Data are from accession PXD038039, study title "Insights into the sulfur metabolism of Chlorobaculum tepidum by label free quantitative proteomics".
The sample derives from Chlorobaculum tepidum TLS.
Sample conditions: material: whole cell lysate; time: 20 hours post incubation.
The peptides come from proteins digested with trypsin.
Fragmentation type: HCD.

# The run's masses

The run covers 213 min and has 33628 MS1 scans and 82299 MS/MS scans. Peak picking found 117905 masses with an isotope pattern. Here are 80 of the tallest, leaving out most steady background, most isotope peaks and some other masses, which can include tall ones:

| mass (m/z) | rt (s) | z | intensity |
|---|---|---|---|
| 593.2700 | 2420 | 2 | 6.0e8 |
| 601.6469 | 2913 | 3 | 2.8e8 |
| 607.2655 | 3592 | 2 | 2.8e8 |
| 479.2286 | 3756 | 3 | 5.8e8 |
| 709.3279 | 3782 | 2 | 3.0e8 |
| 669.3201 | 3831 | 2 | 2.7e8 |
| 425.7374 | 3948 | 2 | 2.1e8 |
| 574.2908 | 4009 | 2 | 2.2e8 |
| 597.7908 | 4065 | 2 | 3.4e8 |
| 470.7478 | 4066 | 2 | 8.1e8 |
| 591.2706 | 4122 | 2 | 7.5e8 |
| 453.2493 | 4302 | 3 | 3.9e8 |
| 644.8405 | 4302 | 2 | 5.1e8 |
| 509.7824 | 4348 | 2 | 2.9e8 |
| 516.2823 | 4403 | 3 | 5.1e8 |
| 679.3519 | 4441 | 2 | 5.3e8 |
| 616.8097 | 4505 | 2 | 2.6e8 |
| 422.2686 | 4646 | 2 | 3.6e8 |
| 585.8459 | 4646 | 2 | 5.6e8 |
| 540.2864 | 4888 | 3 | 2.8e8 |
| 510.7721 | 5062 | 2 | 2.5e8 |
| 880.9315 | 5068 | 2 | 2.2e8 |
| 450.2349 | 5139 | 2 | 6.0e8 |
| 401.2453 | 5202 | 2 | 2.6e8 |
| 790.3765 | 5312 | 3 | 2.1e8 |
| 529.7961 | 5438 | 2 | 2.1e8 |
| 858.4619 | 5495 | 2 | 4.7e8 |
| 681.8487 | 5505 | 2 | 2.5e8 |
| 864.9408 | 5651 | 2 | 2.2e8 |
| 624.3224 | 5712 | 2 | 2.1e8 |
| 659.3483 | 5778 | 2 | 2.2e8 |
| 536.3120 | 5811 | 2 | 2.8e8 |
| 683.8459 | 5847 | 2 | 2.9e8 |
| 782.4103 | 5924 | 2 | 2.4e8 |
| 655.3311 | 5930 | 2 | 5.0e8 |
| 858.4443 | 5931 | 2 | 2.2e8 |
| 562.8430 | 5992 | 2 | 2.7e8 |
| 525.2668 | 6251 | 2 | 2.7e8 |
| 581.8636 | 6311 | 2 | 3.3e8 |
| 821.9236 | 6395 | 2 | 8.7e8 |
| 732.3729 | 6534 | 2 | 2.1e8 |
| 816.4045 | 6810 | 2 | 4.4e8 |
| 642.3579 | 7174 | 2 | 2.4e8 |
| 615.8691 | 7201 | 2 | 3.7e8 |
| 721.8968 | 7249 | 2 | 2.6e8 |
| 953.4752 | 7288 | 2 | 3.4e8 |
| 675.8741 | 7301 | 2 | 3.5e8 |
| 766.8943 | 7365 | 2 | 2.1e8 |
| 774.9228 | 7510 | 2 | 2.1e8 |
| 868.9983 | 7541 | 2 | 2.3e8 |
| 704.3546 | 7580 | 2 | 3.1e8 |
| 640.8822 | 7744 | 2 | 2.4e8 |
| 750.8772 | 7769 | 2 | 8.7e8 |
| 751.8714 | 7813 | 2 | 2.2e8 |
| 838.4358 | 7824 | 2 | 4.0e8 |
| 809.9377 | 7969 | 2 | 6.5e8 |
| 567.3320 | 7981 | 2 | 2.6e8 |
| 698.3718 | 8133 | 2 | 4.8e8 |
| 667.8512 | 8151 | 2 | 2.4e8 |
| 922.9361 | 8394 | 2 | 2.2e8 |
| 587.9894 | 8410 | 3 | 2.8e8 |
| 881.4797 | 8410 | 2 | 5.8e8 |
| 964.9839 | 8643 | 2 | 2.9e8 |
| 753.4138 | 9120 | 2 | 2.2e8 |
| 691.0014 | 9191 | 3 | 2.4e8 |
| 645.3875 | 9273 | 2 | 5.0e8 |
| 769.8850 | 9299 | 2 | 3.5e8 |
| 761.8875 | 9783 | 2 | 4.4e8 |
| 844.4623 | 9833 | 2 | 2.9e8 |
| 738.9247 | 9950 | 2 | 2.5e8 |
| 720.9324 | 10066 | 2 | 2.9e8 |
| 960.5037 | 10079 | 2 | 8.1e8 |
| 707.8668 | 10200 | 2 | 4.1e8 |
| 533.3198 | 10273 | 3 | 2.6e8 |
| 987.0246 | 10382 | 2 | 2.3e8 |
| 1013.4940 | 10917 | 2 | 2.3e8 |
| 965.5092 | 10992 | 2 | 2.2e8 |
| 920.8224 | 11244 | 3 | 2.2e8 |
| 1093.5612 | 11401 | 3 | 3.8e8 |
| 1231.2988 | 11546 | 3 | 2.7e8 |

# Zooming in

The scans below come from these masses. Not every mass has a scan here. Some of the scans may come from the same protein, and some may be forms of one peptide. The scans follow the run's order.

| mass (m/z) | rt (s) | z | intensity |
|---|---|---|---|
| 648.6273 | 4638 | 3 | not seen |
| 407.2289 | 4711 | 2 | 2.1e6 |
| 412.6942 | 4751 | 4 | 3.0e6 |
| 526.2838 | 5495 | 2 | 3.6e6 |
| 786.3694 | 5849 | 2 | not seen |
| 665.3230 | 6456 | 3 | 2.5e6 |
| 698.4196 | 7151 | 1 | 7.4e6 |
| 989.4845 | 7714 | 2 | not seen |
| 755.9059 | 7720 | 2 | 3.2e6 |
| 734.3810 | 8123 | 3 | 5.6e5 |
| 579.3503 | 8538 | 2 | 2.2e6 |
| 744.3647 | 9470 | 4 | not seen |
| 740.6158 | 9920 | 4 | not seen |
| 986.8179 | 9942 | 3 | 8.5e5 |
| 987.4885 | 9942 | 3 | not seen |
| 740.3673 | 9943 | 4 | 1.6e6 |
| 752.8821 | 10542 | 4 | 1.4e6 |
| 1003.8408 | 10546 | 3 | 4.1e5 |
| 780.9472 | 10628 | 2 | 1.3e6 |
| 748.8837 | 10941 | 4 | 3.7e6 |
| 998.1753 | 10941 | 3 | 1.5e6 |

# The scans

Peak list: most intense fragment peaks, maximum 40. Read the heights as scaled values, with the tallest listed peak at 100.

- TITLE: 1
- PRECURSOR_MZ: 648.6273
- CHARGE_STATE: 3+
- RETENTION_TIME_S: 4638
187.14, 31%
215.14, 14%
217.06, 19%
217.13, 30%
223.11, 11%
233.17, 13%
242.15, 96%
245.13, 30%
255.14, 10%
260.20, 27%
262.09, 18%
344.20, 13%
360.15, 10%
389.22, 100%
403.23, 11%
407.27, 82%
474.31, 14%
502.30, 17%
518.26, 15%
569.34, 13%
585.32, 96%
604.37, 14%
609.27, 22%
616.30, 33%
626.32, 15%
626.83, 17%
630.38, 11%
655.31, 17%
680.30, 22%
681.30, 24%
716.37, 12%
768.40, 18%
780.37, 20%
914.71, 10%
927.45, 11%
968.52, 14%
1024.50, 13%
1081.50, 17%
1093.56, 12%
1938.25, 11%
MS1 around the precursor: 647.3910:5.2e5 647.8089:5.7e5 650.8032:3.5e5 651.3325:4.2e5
Ion assignments:
- 262.09: b2+
- 403.23: y4+
- 518.26: y5+
- 655.31: y6+
- 768.40: y7+
- 968.52: y9+
Peptide: M[Oxidation]NYSYN[Deamidated]GQTVLHDAGQK picked at isotope +1, 80%
Protein: Phytoene desaturase (CT1386, Q8KCM8), if the peptide is right

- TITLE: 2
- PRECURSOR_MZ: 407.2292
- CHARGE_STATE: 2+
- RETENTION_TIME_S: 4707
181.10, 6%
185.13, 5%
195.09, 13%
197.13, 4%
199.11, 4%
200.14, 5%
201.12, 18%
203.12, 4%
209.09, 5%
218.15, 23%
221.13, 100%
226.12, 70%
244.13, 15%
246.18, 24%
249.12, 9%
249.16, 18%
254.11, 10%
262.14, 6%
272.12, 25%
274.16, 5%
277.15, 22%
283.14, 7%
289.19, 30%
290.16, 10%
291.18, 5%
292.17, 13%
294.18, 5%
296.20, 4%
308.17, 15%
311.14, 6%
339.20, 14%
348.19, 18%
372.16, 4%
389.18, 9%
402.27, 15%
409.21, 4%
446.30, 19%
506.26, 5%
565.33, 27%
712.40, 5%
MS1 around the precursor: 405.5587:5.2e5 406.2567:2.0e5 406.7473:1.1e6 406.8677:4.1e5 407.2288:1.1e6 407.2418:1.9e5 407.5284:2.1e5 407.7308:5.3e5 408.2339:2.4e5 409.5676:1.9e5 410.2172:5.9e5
Ion assignments:
- 185.13: int. LA
- 200.14: y2-H2O+
- 201.12: y2-NH3+
- 218.15: y2+
- 221.13: a2+
- 249.12: b2+
- 249.16: int. YL-CO
- 277.15: int. YL
- 283.14: int. FY-CO
- 289.19: y3+
- 311.14: int. FY
- 348.19: y6-NH3++
- 402.27: y4+
- 565.33: y5+
- 712.40: y6+
Peptide: TFYLAAK, 99%
Protein: Phytoene desaturase (CT1386, Q8KCM8)

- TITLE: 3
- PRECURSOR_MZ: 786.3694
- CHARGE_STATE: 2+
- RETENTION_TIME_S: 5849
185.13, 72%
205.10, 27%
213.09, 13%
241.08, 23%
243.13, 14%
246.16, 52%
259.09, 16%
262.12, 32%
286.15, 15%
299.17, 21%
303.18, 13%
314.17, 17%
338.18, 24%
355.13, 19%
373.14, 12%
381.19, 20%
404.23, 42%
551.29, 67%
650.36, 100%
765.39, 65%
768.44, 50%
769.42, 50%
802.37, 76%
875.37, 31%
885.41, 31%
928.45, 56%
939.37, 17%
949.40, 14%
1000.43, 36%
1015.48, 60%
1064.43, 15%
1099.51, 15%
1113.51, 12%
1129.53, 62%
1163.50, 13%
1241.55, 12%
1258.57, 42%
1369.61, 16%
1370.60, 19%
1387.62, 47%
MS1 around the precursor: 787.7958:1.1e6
Ion assignments:
- 185.13: b2+
- 241.08: int. EE-H2O
- 243.13: int. IE
- 259.09: int. EE
- 286.15: y2-NH3+
- 303.18: y2+
- 314.17: b3+
- 355.13: int. EEN-H2O
- 373.14: int. EEN
- 404.23: y3+
- 551.29: y4+
- 650.36: y5+
- 765.39: y6+
- 928.45: y7+
- 1015.48: y8+
- 1129.53: y9+
- 1241.55: y10-NH3+
- 1258.57: y10+
- 1369.61: y11-H2O+
- 1370.60: y11-H2O+ isotope
- 1387.62: y11+
Peptide: AIEENSYDVFTQR, 99%
Protein: Phytoene desaturase (CT1386, Q8KCM8)

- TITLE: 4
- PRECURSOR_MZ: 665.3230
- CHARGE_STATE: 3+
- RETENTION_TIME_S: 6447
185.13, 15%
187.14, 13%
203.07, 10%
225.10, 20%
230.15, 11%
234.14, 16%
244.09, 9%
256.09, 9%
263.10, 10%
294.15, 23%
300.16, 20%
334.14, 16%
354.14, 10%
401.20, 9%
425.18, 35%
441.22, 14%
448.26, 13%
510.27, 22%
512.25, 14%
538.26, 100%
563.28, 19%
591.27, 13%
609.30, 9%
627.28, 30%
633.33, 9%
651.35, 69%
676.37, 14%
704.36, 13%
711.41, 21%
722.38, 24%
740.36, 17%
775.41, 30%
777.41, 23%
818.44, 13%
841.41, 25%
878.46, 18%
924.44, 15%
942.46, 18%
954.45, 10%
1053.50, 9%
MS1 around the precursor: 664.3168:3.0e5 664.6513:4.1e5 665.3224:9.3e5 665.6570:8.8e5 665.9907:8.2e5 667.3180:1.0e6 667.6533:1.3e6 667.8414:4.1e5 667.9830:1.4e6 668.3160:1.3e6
Ion assignments:
- 185.13: int. AI
- 203.07: int. SD
- 225.10: b2+
- 230.15: y2-CH4SO+
- 244.09: int. DQ
- 294.15: y2+
- 300.16: int. IDA
- 334.14: int. DAF
- 354.14: b3+
- 401.20: int. SEAI
- 425.18: b4+
- 441.22: y3+
- 448.26: y4-CH4SO+
- 510.27: a5+
- 512.25: y4+
- 538.26: b5+
- 563.28: y5-CH4SO+
- 627.28: y5+
- 633.33: b6-H2O+
- 651.35: b6+
- 676.37: y6-CH4SO+
- 722.38: b7+
- 740.36: y6+
- 777.41: y7-CH4SO+
- 841.41: y7+
- 878.46: y8-CH4SO+
- 924.44: b9+
- 942.46: y8+
- 1053.50: y9-NH3+
Peptide: HSEAIIASDQTTIDAFM[Oxidation]K, 99%
Protein: Gamma-glutamyl phosphate reductase (proA, Q8KCE9)

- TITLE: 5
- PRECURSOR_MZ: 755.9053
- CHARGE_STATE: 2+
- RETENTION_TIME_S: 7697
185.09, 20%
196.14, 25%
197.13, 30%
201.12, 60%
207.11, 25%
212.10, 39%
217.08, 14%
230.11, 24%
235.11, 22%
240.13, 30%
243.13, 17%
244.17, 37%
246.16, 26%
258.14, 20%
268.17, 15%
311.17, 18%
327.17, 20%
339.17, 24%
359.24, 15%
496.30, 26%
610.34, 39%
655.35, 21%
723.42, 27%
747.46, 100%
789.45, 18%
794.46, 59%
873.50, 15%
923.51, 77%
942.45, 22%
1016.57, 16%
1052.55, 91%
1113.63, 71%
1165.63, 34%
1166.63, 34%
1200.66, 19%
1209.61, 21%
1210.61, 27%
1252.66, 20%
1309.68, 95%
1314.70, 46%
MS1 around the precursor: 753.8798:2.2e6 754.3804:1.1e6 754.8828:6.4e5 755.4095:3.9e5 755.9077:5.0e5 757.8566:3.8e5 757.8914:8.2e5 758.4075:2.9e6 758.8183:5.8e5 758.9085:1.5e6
Ion assignments:
- 201.12: b2+
- 240.13: b3-H2O+
- 243.13: int. LE
- 246.16: y2+
- 258.14: b3+
- 327.17: b4-H2O+
- 359.24: y3+
- 496.30: y4+
- 610.34: y5+
- 655.35: y12++
- 723.42: y6+
- 794.46: y7+
- 923.51: y8+
- 1052.55: y9+
- 1165.63: y10+
- 1166.63: y10+ isotope
- 1252.66: y11+
- 1309.68: y12+
Peptide: TVGSLEEALNHIAR picked at isotope +1, 99%
Protein: Gamma-glutamyl phosphate reductase (proA, Q8KCE9)

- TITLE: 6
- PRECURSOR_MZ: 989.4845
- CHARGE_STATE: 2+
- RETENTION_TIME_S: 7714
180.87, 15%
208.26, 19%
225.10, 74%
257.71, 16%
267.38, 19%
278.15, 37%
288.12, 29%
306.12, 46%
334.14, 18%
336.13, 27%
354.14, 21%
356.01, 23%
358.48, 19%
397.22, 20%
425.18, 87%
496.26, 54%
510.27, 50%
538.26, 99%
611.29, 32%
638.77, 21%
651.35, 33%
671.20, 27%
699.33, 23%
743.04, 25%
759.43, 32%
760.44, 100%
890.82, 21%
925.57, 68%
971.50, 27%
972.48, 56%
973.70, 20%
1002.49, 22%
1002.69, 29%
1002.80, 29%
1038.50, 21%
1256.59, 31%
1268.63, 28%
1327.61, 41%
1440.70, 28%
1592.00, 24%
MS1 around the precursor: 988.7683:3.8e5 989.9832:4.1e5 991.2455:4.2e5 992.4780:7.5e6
Compared with scan 4, this peptide measures about 15.99 Da lighter. Shared peaks include that scan's b2+, b3+, b4+, b5+ and b6+. Shifted by that mass: that scan's y2+ to 278.15, y4+ to 496.26, y5+ to 611.29.
Ion assignments:
- 225.10: b2+
- 278.15: y2+
- 288.12: int. SEA
- 334.14: int. DAF
- 336.13: b3-H2O+
- 354.14: b3+
- 425.18: b4+
- 496.26: y4+
- 510.27: a5+
- 538.26: b5+
- 611.29: y5+
- 651.35: b6+
- 1256.59: y11+
- 1327.61: y12+
- 1440.70: y13+
Peptide: HSEAIIASDQTTIDAFMK, 99%
Protein: Gamma-glutamyl phosphate reductase (proA, Q8KCE9)

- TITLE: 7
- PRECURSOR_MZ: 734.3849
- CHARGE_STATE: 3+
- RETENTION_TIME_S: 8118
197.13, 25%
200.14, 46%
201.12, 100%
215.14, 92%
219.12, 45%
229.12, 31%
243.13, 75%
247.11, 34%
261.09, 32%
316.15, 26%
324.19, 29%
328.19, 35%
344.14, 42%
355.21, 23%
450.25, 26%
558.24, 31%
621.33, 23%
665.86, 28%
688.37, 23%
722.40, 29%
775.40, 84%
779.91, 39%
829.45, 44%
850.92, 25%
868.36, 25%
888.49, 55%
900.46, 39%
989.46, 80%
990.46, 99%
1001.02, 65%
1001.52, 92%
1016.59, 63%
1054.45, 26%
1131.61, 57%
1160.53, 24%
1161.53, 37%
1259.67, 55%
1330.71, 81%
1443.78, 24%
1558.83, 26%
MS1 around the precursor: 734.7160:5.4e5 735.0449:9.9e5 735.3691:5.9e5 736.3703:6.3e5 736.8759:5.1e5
Ion assignments:
- 197.13: int. LT-H2O
- 201.12: b2+
- 215.14: int. LT
- 229.12: int. DL
- 316.15: b3+
- 328.19: int. DLV
- 344.14: int. DDL
- 621.33: y11-H2O++
- 665.86: y12++
- 688.37: y6+
- 722.40: y13++
- 775.40: y7+
- 779.91: y14++
- 829.45: y15++
- 888.49: y8+
- 1001.02: y18++
- 1001.52: y18++ isotope
- 1016.59: y9+
- 1131.61: y10+
- 1259.67: y11+
- 1330.71: y12+
- 1443.78: y13+
- 1558.83: y14+
Peptide: TVDDLVDLAQDKLSNGQLTR, 99%
Protein: Phytoene desaturase (CT1386, Q8KCM8)

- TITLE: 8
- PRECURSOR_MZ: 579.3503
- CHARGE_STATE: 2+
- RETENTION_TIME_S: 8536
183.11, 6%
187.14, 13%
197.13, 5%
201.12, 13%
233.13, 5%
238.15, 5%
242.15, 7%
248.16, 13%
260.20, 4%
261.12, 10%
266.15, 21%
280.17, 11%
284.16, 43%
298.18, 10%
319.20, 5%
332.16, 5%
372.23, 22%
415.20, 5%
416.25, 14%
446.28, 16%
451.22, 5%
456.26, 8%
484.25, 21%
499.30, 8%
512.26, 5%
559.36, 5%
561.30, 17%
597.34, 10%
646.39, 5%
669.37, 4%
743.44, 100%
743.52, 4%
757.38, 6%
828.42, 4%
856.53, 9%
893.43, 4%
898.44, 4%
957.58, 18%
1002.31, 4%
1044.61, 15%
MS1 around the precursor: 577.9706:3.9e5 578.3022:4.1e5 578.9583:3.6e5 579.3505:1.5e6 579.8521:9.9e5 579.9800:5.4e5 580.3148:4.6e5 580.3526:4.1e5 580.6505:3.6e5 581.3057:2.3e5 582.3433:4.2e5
Ion assignments:
- 183.11: b2-H2O+
- 201.12: b2+
- 260.20: y2+
- 280.17: int. LPS-H2O
- 284.16: b3-H2O+
- 298.18: int. LPS
- 372.23: y6++
- 446.28: y3+
- 484.25: int. PSIW
- 559.36: y4+
- 597.34: int. PSIWI
- 646.39: y5+
- 743.44: y6+
- 856.53: y7+
- 957.58: y8+
- 1044.61: y9+
Peptide: LSTLPSIWIK, 99%
Protein: Phytoene desaturase (CT1386, Q8KCM8)

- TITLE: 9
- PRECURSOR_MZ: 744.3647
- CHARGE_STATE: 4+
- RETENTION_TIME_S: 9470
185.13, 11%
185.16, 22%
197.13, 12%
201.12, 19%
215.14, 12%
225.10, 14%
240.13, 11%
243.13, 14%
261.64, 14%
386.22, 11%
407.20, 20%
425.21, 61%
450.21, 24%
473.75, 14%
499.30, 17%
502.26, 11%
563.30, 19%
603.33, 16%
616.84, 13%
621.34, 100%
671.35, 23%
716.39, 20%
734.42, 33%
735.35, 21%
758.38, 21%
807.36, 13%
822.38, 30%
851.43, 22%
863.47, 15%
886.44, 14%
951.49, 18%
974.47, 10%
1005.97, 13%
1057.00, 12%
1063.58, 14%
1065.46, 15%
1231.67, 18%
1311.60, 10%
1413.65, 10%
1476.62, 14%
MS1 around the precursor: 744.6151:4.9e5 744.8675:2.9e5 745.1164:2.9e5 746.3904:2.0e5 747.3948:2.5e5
Ion assignments:
- 185.13: int. LA
- 197.13: int. VP
- 201.12: int. TV
- 215.14: int. IE-CO
- 225.10: b2+
- 243.13: int. IE
- 261.64: b5++
- 386.22: y4-CH4SO+
- 407.20: b4-H2O+
- 425.21: b4+
- 450.21: y4+
- 473.75: b9-H2O++
- 499.30: y5-CH4SO+
- 502.26: b10-H2O++
- 563.30: y5+
- 603.33: b6-H2O+
- 621.34: b6+
- 671.35: y7-CH4SO+
- 734.42: b7+
- 735.35: y7+
- 758.38: y8-CH4SO+
- 807.36: y14++
- 822.38: y8+
- 863.47: b8+
- 886.44: y9-CH4SO+
- 1005.97: y19++
- 1065.46: y10+
- 1311.60: y12-CH4SO+
Peptide: HSTVPVIETGAGIVHTYFDQSGDLAM[Oxidation]GR, 99%
Protein: Gamma-glutamyl phosphate reductase (proA, Q8KCE9)

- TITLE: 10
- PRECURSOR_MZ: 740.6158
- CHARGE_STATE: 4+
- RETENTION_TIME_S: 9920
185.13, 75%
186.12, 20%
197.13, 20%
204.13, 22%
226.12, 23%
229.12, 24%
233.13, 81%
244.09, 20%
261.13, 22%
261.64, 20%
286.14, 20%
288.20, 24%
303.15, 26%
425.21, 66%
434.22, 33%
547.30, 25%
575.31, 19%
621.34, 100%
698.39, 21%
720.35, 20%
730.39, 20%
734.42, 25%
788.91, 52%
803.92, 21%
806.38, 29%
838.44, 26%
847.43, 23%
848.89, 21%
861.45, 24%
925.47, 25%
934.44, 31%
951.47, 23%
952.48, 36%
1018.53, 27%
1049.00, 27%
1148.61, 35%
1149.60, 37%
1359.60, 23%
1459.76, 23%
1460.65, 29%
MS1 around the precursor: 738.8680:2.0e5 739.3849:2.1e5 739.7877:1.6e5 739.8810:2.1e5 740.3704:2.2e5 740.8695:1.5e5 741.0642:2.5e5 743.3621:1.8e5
Ion assignments:
- 261.64: b5++
- 286.14: int. GDL
- 425.21: b4+
- 434.22: y4+
- 547.30: y5+
- 621.34: b6+
- 734.42: b7+
- 806.38: y8+
- 848.89: y15++
- 934.44: y9+
- 1359.60: y12+
- 1460.65: y13+
Peptide: HSTVPVIETGAGIVHTYFDQSGDLAMGR picked at isotope +1, 90%
Protein: Gamma-glutamyl phosphate reductase (proA, Q8KCE9)

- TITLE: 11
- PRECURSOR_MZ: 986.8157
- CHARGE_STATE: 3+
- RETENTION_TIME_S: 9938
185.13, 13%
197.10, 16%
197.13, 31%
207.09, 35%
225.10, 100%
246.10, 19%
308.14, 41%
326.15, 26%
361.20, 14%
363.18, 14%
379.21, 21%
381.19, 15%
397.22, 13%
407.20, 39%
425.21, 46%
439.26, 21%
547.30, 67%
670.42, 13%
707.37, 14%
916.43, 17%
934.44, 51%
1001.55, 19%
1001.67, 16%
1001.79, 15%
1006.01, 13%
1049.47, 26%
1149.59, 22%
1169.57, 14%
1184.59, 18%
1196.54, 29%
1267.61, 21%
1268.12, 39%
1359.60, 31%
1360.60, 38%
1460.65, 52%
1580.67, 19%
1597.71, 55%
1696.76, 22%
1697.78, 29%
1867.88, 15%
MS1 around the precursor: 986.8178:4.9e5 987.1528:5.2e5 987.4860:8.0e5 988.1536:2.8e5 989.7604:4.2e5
Relative to scan 9, this peptide measures about 16.00 Da lighter. Shared peaks include that scan's b2+ and b4+. Moved by the same mass: that scan's y5+ to 547.30, y10+ to 1049.47.
Ion assignments:
- 185.13: int. LA
- 197.10: a2+
- 197.13: int. VP
- 207.09: b2-H2O+
- 225.10: b2+
- 308.14: b3-H2O+
- 326.15: b3+
- 363.18: y3+
- 397.22: a4+
- 407.20: b4-H2O+
- 425.21: b4+
- 439.26: int. PVIE
- 547.30: y5+
- 916.43: y9-H2O+
- 934.44: y9+
- 1049.47: y10+
- 1149.59: b12+
- 1169.57: y22++
- 1196.54: y11+
- 1267.61: y24++
- 1268.12: y24++ isotope
- 1359.60: y12+
- 1360.60: y12+ isotope
- 1460.65: y13+
- 1580.67: y14-NH3+
- 1597.71: y14+
- 1696.76: y15+
Peptide: HSTVPVIETGAGIVHTYFDQSGDLAMGR, 99%
Protein: Gamma-glutamyl phosphate reductase (proA, Q8KCE9)

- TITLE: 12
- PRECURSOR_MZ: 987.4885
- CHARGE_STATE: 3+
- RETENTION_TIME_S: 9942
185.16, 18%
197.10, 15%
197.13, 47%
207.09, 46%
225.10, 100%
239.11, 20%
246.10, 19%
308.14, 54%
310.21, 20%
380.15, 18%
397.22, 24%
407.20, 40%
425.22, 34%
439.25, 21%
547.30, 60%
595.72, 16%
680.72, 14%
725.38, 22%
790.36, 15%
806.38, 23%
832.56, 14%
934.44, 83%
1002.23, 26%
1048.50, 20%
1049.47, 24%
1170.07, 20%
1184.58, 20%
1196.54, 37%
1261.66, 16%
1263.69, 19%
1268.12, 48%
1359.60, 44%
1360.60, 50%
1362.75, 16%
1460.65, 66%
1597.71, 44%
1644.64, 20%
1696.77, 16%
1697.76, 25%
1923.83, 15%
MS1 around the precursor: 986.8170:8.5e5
Ion assignments:
- 197.10: a2+
- 197.13: int. VP
- 207.09: b2-H2O+
- 225.10: b2+
- 239.11: int. HT
- 308.14: b3-H2O+
- 310.21: int. PVI
- 397.22: a4+
- 407.20: b4-H2O+
- 425.22: b4+
- 439.25: int. PVIE
- 547.30: y5+
- 790.36: y14-H2O++
- 806.38: y8+
- 934.44: y9+
- 1048.50: y20++
- 1049.47: y10+
- 1196.54: y11+
- 1359.60: y12+
- 1360.60: y12+ isotope
- 1460.65: y13+
- 1597.71: y14+
- 1696.77: y15+
- 1697.76: y15+ isotope
Peptide: HSTVPVIETGAGIVHTYFDQSGDLAMGR picked at isotope +2, 90%
Protein: Gamma-glutamyl phosphate reductase (proA, Q8KCE9)

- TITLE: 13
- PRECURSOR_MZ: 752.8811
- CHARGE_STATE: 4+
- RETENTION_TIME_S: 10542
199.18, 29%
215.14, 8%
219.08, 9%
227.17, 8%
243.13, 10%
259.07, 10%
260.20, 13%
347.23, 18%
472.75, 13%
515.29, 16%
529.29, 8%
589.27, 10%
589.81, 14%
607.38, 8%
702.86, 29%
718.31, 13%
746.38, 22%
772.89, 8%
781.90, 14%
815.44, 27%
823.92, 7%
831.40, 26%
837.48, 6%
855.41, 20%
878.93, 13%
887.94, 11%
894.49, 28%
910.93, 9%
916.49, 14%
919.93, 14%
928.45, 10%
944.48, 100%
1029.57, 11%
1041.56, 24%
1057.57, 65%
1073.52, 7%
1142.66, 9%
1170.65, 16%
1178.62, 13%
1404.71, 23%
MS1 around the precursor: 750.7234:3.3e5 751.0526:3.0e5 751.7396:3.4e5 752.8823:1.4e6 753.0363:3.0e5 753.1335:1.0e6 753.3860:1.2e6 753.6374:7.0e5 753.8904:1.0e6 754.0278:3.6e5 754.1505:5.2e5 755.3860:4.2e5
Ion assignments:
- 199.18: a2+
- 215.14: int. EL-CO
- 219.08: int. M[Oxidation]A
- 227.17: b2+
- 243.13: int. EL
- 260.20: y2+
- 347.23: y3+
- 472.75: b8++
- 529.29: b9++
- 589.81: y10++
- 607.38: y5+
- 702.86: y12++
- 746.38: y13++
- 772.89: y14-H2O++
- 781.90: y14++
- 815.44: b7+
- 837.48: y7+
- 855.41: y15++
- 887.94: y16-CH4SO++
- 894.49: y8+
- 910.93: y16-H2O++
- 916.49: a8+
- 919.93: y16++
- 944.48: b8+
- 1029.57: a9+
- 1041.56: y9+
- 1057.57: b9+
- 1142.66: a10+
- 1170.65: b10+
- 1178.62: y10+
- 1404.71: y12+
Peptide: LLGRYPDELLEM[Oxidation]ASPEHFGTEFLSLK, 99%
Protein: Gamma-glutamyl phosphate reductase (proA, Q8KCE9)

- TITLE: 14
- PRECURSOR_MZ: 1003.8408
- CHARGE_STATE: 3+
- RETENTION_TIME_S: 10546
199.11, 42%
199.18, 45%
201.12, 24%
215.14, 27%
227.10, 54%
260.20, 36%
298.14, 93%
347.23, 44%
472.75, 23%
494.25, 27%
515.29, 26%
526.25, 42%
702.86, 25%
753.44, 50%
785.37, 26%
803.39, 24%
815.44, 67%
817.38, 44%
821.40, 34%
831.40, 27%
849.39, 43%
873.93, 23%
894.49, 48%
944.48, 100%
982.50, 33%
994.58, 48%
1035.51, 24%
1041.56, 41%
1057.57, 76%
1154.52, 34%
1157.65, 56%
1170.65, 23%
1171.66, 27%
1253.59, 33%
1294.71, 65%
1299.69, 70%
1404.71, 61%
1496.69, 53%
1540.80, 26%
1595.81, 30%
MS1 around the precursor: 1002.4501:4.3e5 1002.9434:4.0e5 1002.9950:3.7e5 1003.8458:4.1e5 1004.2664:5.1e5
Ion assignments:
- 199.18: a2+
- 260.20: y2+
- 347.23: y3+
- 472.75: b8++
- 702.86: y12++
- 815.44: b7+
- 894.49: y8+
- 944.48: b8+
- 1041.56: y9+
- 1057.57: b9+
- 1170.65: b10+
- 1171.66: b10+ isotope
- 1299.69: b11+
- 1404.71: y12+
- 1540.80: b14-CH4SO+
Peptide: LLGRYPDELLEM[Oxidation]ASPEHFGTEFLSLK picked at isotope +1, 90%
Protein: Gamma-glutamyl phosphate reductase (proA, Q8KCE9)

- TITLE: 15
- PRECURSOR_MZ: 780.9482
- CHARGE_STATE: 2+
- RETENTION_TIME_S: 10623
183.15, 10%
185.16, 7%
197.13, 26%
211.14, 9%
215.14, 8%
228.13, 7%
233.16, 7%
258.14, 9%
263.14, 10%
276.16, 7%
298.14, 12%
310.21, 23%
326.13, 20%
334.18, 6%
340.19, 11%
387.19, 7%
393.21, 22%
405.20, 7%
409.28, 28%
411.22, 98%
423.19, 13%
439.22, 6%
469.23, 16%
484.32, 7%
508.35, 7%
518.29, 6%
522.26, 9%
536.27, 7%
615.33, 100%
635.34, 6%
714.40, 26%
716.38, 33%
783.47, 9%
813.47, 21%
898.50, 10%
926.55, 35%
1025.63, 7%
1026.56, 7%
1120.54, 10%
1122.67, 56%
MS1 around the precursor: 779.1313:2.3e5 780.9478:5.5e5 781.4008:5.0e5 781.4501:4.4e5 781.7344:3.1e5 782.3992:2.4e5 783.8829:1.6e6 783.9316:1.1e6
Ion assignments:
- 183.15: int. LP-CO
- 197.13: int. PV
- 211.14: int. LP
- 258.14: y2-H2O+
- 276.16: y2+
- 298.14: a3+
- 310.21: int. LPV
- 326.13: b3+
- 340.19: int. PLE
- 387.19: y3-H2O+
- 405.20: y3+
- 409.28: int. PVLV
- 411.22: a4+
- 423.19: int. D[Dehydrated]DLP
- 439.22: b4+
- 469.23: int. PLEE
- 508.35: int. PVLVV
- 536.27: b5+
- 615.33: y5+
- 635.34: b6+
- 714.40: y6+
- 813.47: y7+
- 926.55: y8+
- 1025.63: y9+
- 1122.67: y10+
Peptide: ID[Dehydrated]DLPVLVVPLEEK, 45%; IDD[Dehydrated]LPVLVVPLEEK, 45%
Localization is not certain.
Protein: Gamma-glutamyl phosphate reductase (proA, Q8KCE9)

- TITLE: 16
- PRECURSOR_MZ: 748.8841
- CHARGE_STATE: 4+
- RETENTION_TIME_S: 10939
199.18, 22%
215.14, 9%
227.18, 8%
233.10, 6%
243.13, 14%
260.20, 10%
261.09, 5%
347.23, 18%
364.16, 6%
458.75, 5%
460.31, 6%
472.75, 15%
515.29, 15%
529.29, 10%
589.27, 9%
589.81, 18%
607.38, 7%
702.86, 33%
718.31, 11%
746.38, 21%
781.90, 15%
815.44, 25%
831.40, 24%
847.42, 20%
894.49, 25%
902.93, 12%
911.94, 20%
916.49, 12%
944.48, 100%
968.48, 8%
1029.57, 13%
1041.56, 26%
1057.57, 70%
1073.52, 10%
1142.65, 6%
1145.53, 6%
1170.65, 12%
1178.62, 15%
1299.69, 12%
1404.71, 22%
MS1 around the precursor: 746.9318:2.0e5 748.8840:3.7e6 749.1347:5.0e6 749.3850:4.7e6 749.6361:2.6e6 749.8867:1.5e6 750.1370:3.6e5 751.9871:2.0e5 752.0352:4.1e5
Against scan 13, this peptide measures about 15.99 Da lighter. The peaks in common include that scan's y8+, y9+, y10+, y10++, y12+, y12++, y13++ and y14++. Moved by the same mass, divided by the ion's charge: scan 13's y15++ to 847.42, y16++ to 911.94.
Ion assignments:
- 199.18: a2+
- 215.14: int. EL-CO
- 227.18: b2+
- 233.10: int. EM-CO
- 243.13: int. EL
- 260.20: y2+
- 261.09: int. EM
- 347.23: y3+
- 364.16: int. PEH
- 460.31: y4+
- 472.75: b8++
- 529.29: b9++
- 589.81: y10++
- 607.38: y5+
- 702.86: y12++
- 746.38: y13++
- 781.90: y14++
- 815.44: b7+
- 847.42: y15++
- 894.49: y8+
- 902.93: y16-H2O++
- 911.94: y16++
- 916.49: a8+
- 944.48: b8+
- 968.48: y17++
- 1029.57: a9+
- 1041.56: y9+
- 1057.57: b9+
- 1142.65: a10+
- 1170.65: b10+
- 1178.62: y10+
- 1299.69: b11+
- 1404.71: y12+
Peptide: LLGRYPDELLEMASPEHFGTEFLSLK, 99%
Protein: Gamma-glutamyl phosphate reductase (proA, Q8KCE9)

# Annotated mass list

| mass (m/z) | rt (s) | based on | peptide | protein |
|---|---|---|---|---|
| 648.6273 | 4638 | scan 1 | M[Oxidation]NYSYN[Deamidated]GQTVLHDAGQK picked at isotope +1 (uncertain) | Phytoene desaturase (Q8KCM8), if the peptide is right |
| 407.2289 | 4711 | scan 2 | TFYLAAK | Phytoene desaturase (Q8KCM8) |
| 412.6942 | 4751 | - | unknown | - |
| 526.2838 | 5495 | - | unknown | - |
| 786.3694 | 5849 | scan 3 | AIEENSYDVFTQR | Phytoene desaturase (Q8KCM8) |
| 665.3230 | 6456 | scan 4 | HSEAIIASDQTTIDAFM[Oxidation]K | proA |
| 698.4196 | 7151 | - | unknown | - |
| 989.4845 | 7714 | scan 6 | HSEAIIASDQTTIDAFMK | proA |
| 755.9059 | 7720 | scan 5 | TVGSLEEALNHIAR picked at isotope +1 | proA |
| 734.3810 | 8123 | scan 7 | TVDDLVDLAQDKLSNGQLTR | Phytoene desaturase (Q8KCM8) |
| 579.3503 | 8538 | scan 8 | LSTLPSIWIK | Phytoene desaturase (Q8KCM8) |
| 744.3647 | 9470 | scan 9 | HSTVPVIETGAGIVHTYFDQSGDLAM[Oxidation]GR | proA |
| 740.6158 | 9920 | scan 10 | HSTVPVIETGAGIVHTYFDQSGDLAMGR picked at isotope +1 | proA |
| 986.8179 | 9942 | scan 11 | HSTVPVIETGAGIVHTYFDQSGDLAMGR | proA |
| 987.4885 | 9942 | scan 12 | HSTVPVIETGAGIVHTYFDQSGDLAMGR picked at isotope +2 | proA |
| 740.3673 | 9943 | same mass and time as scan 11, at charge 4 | HSTVPVIETGAGIVHTYFDQSGDLAMGR | proA |
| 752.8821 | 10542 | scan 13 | LLGRYPDELLEM[Oxidation]ASPEHFGTEFLSLK | proA |
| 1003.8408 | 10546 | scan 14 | LLGRYPDELLEM[Oxidation]ASPEHFGTEFLSLK picked at isotope +1 | proA |
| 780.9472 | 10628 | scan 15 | ID[Dehydrated]DLPVLVVPLEEK (site uncertain) | proA |
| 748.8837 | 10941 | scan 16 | LLGRYPDELLEMASPEHFGTEFLSLK | proA |
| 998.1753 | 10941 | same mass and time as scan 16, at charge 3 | LLGRYPDELLEMASPEHFGTEFLSLK | proA |

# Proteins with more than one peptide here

- Scans 2, 3, 7 and 8: 4 peptides of Phytoene desaturase (CT1386, Q8KCM8). These scans cover residues 37-43, 62-81, 275-287 and 296-305 of its 310 residues. Scan 1 may belong here too.
- Scans 4, 5, 6, 9, 10, 11, 12, 13, 14, 15 and 16: 5 peptides of Gamma-glutamyl phosphate reductase (proA, Q8KCE9). These scans cover residues 213-240, 267-280, 294-319, 324-337 and 342-359 of its 420 residues.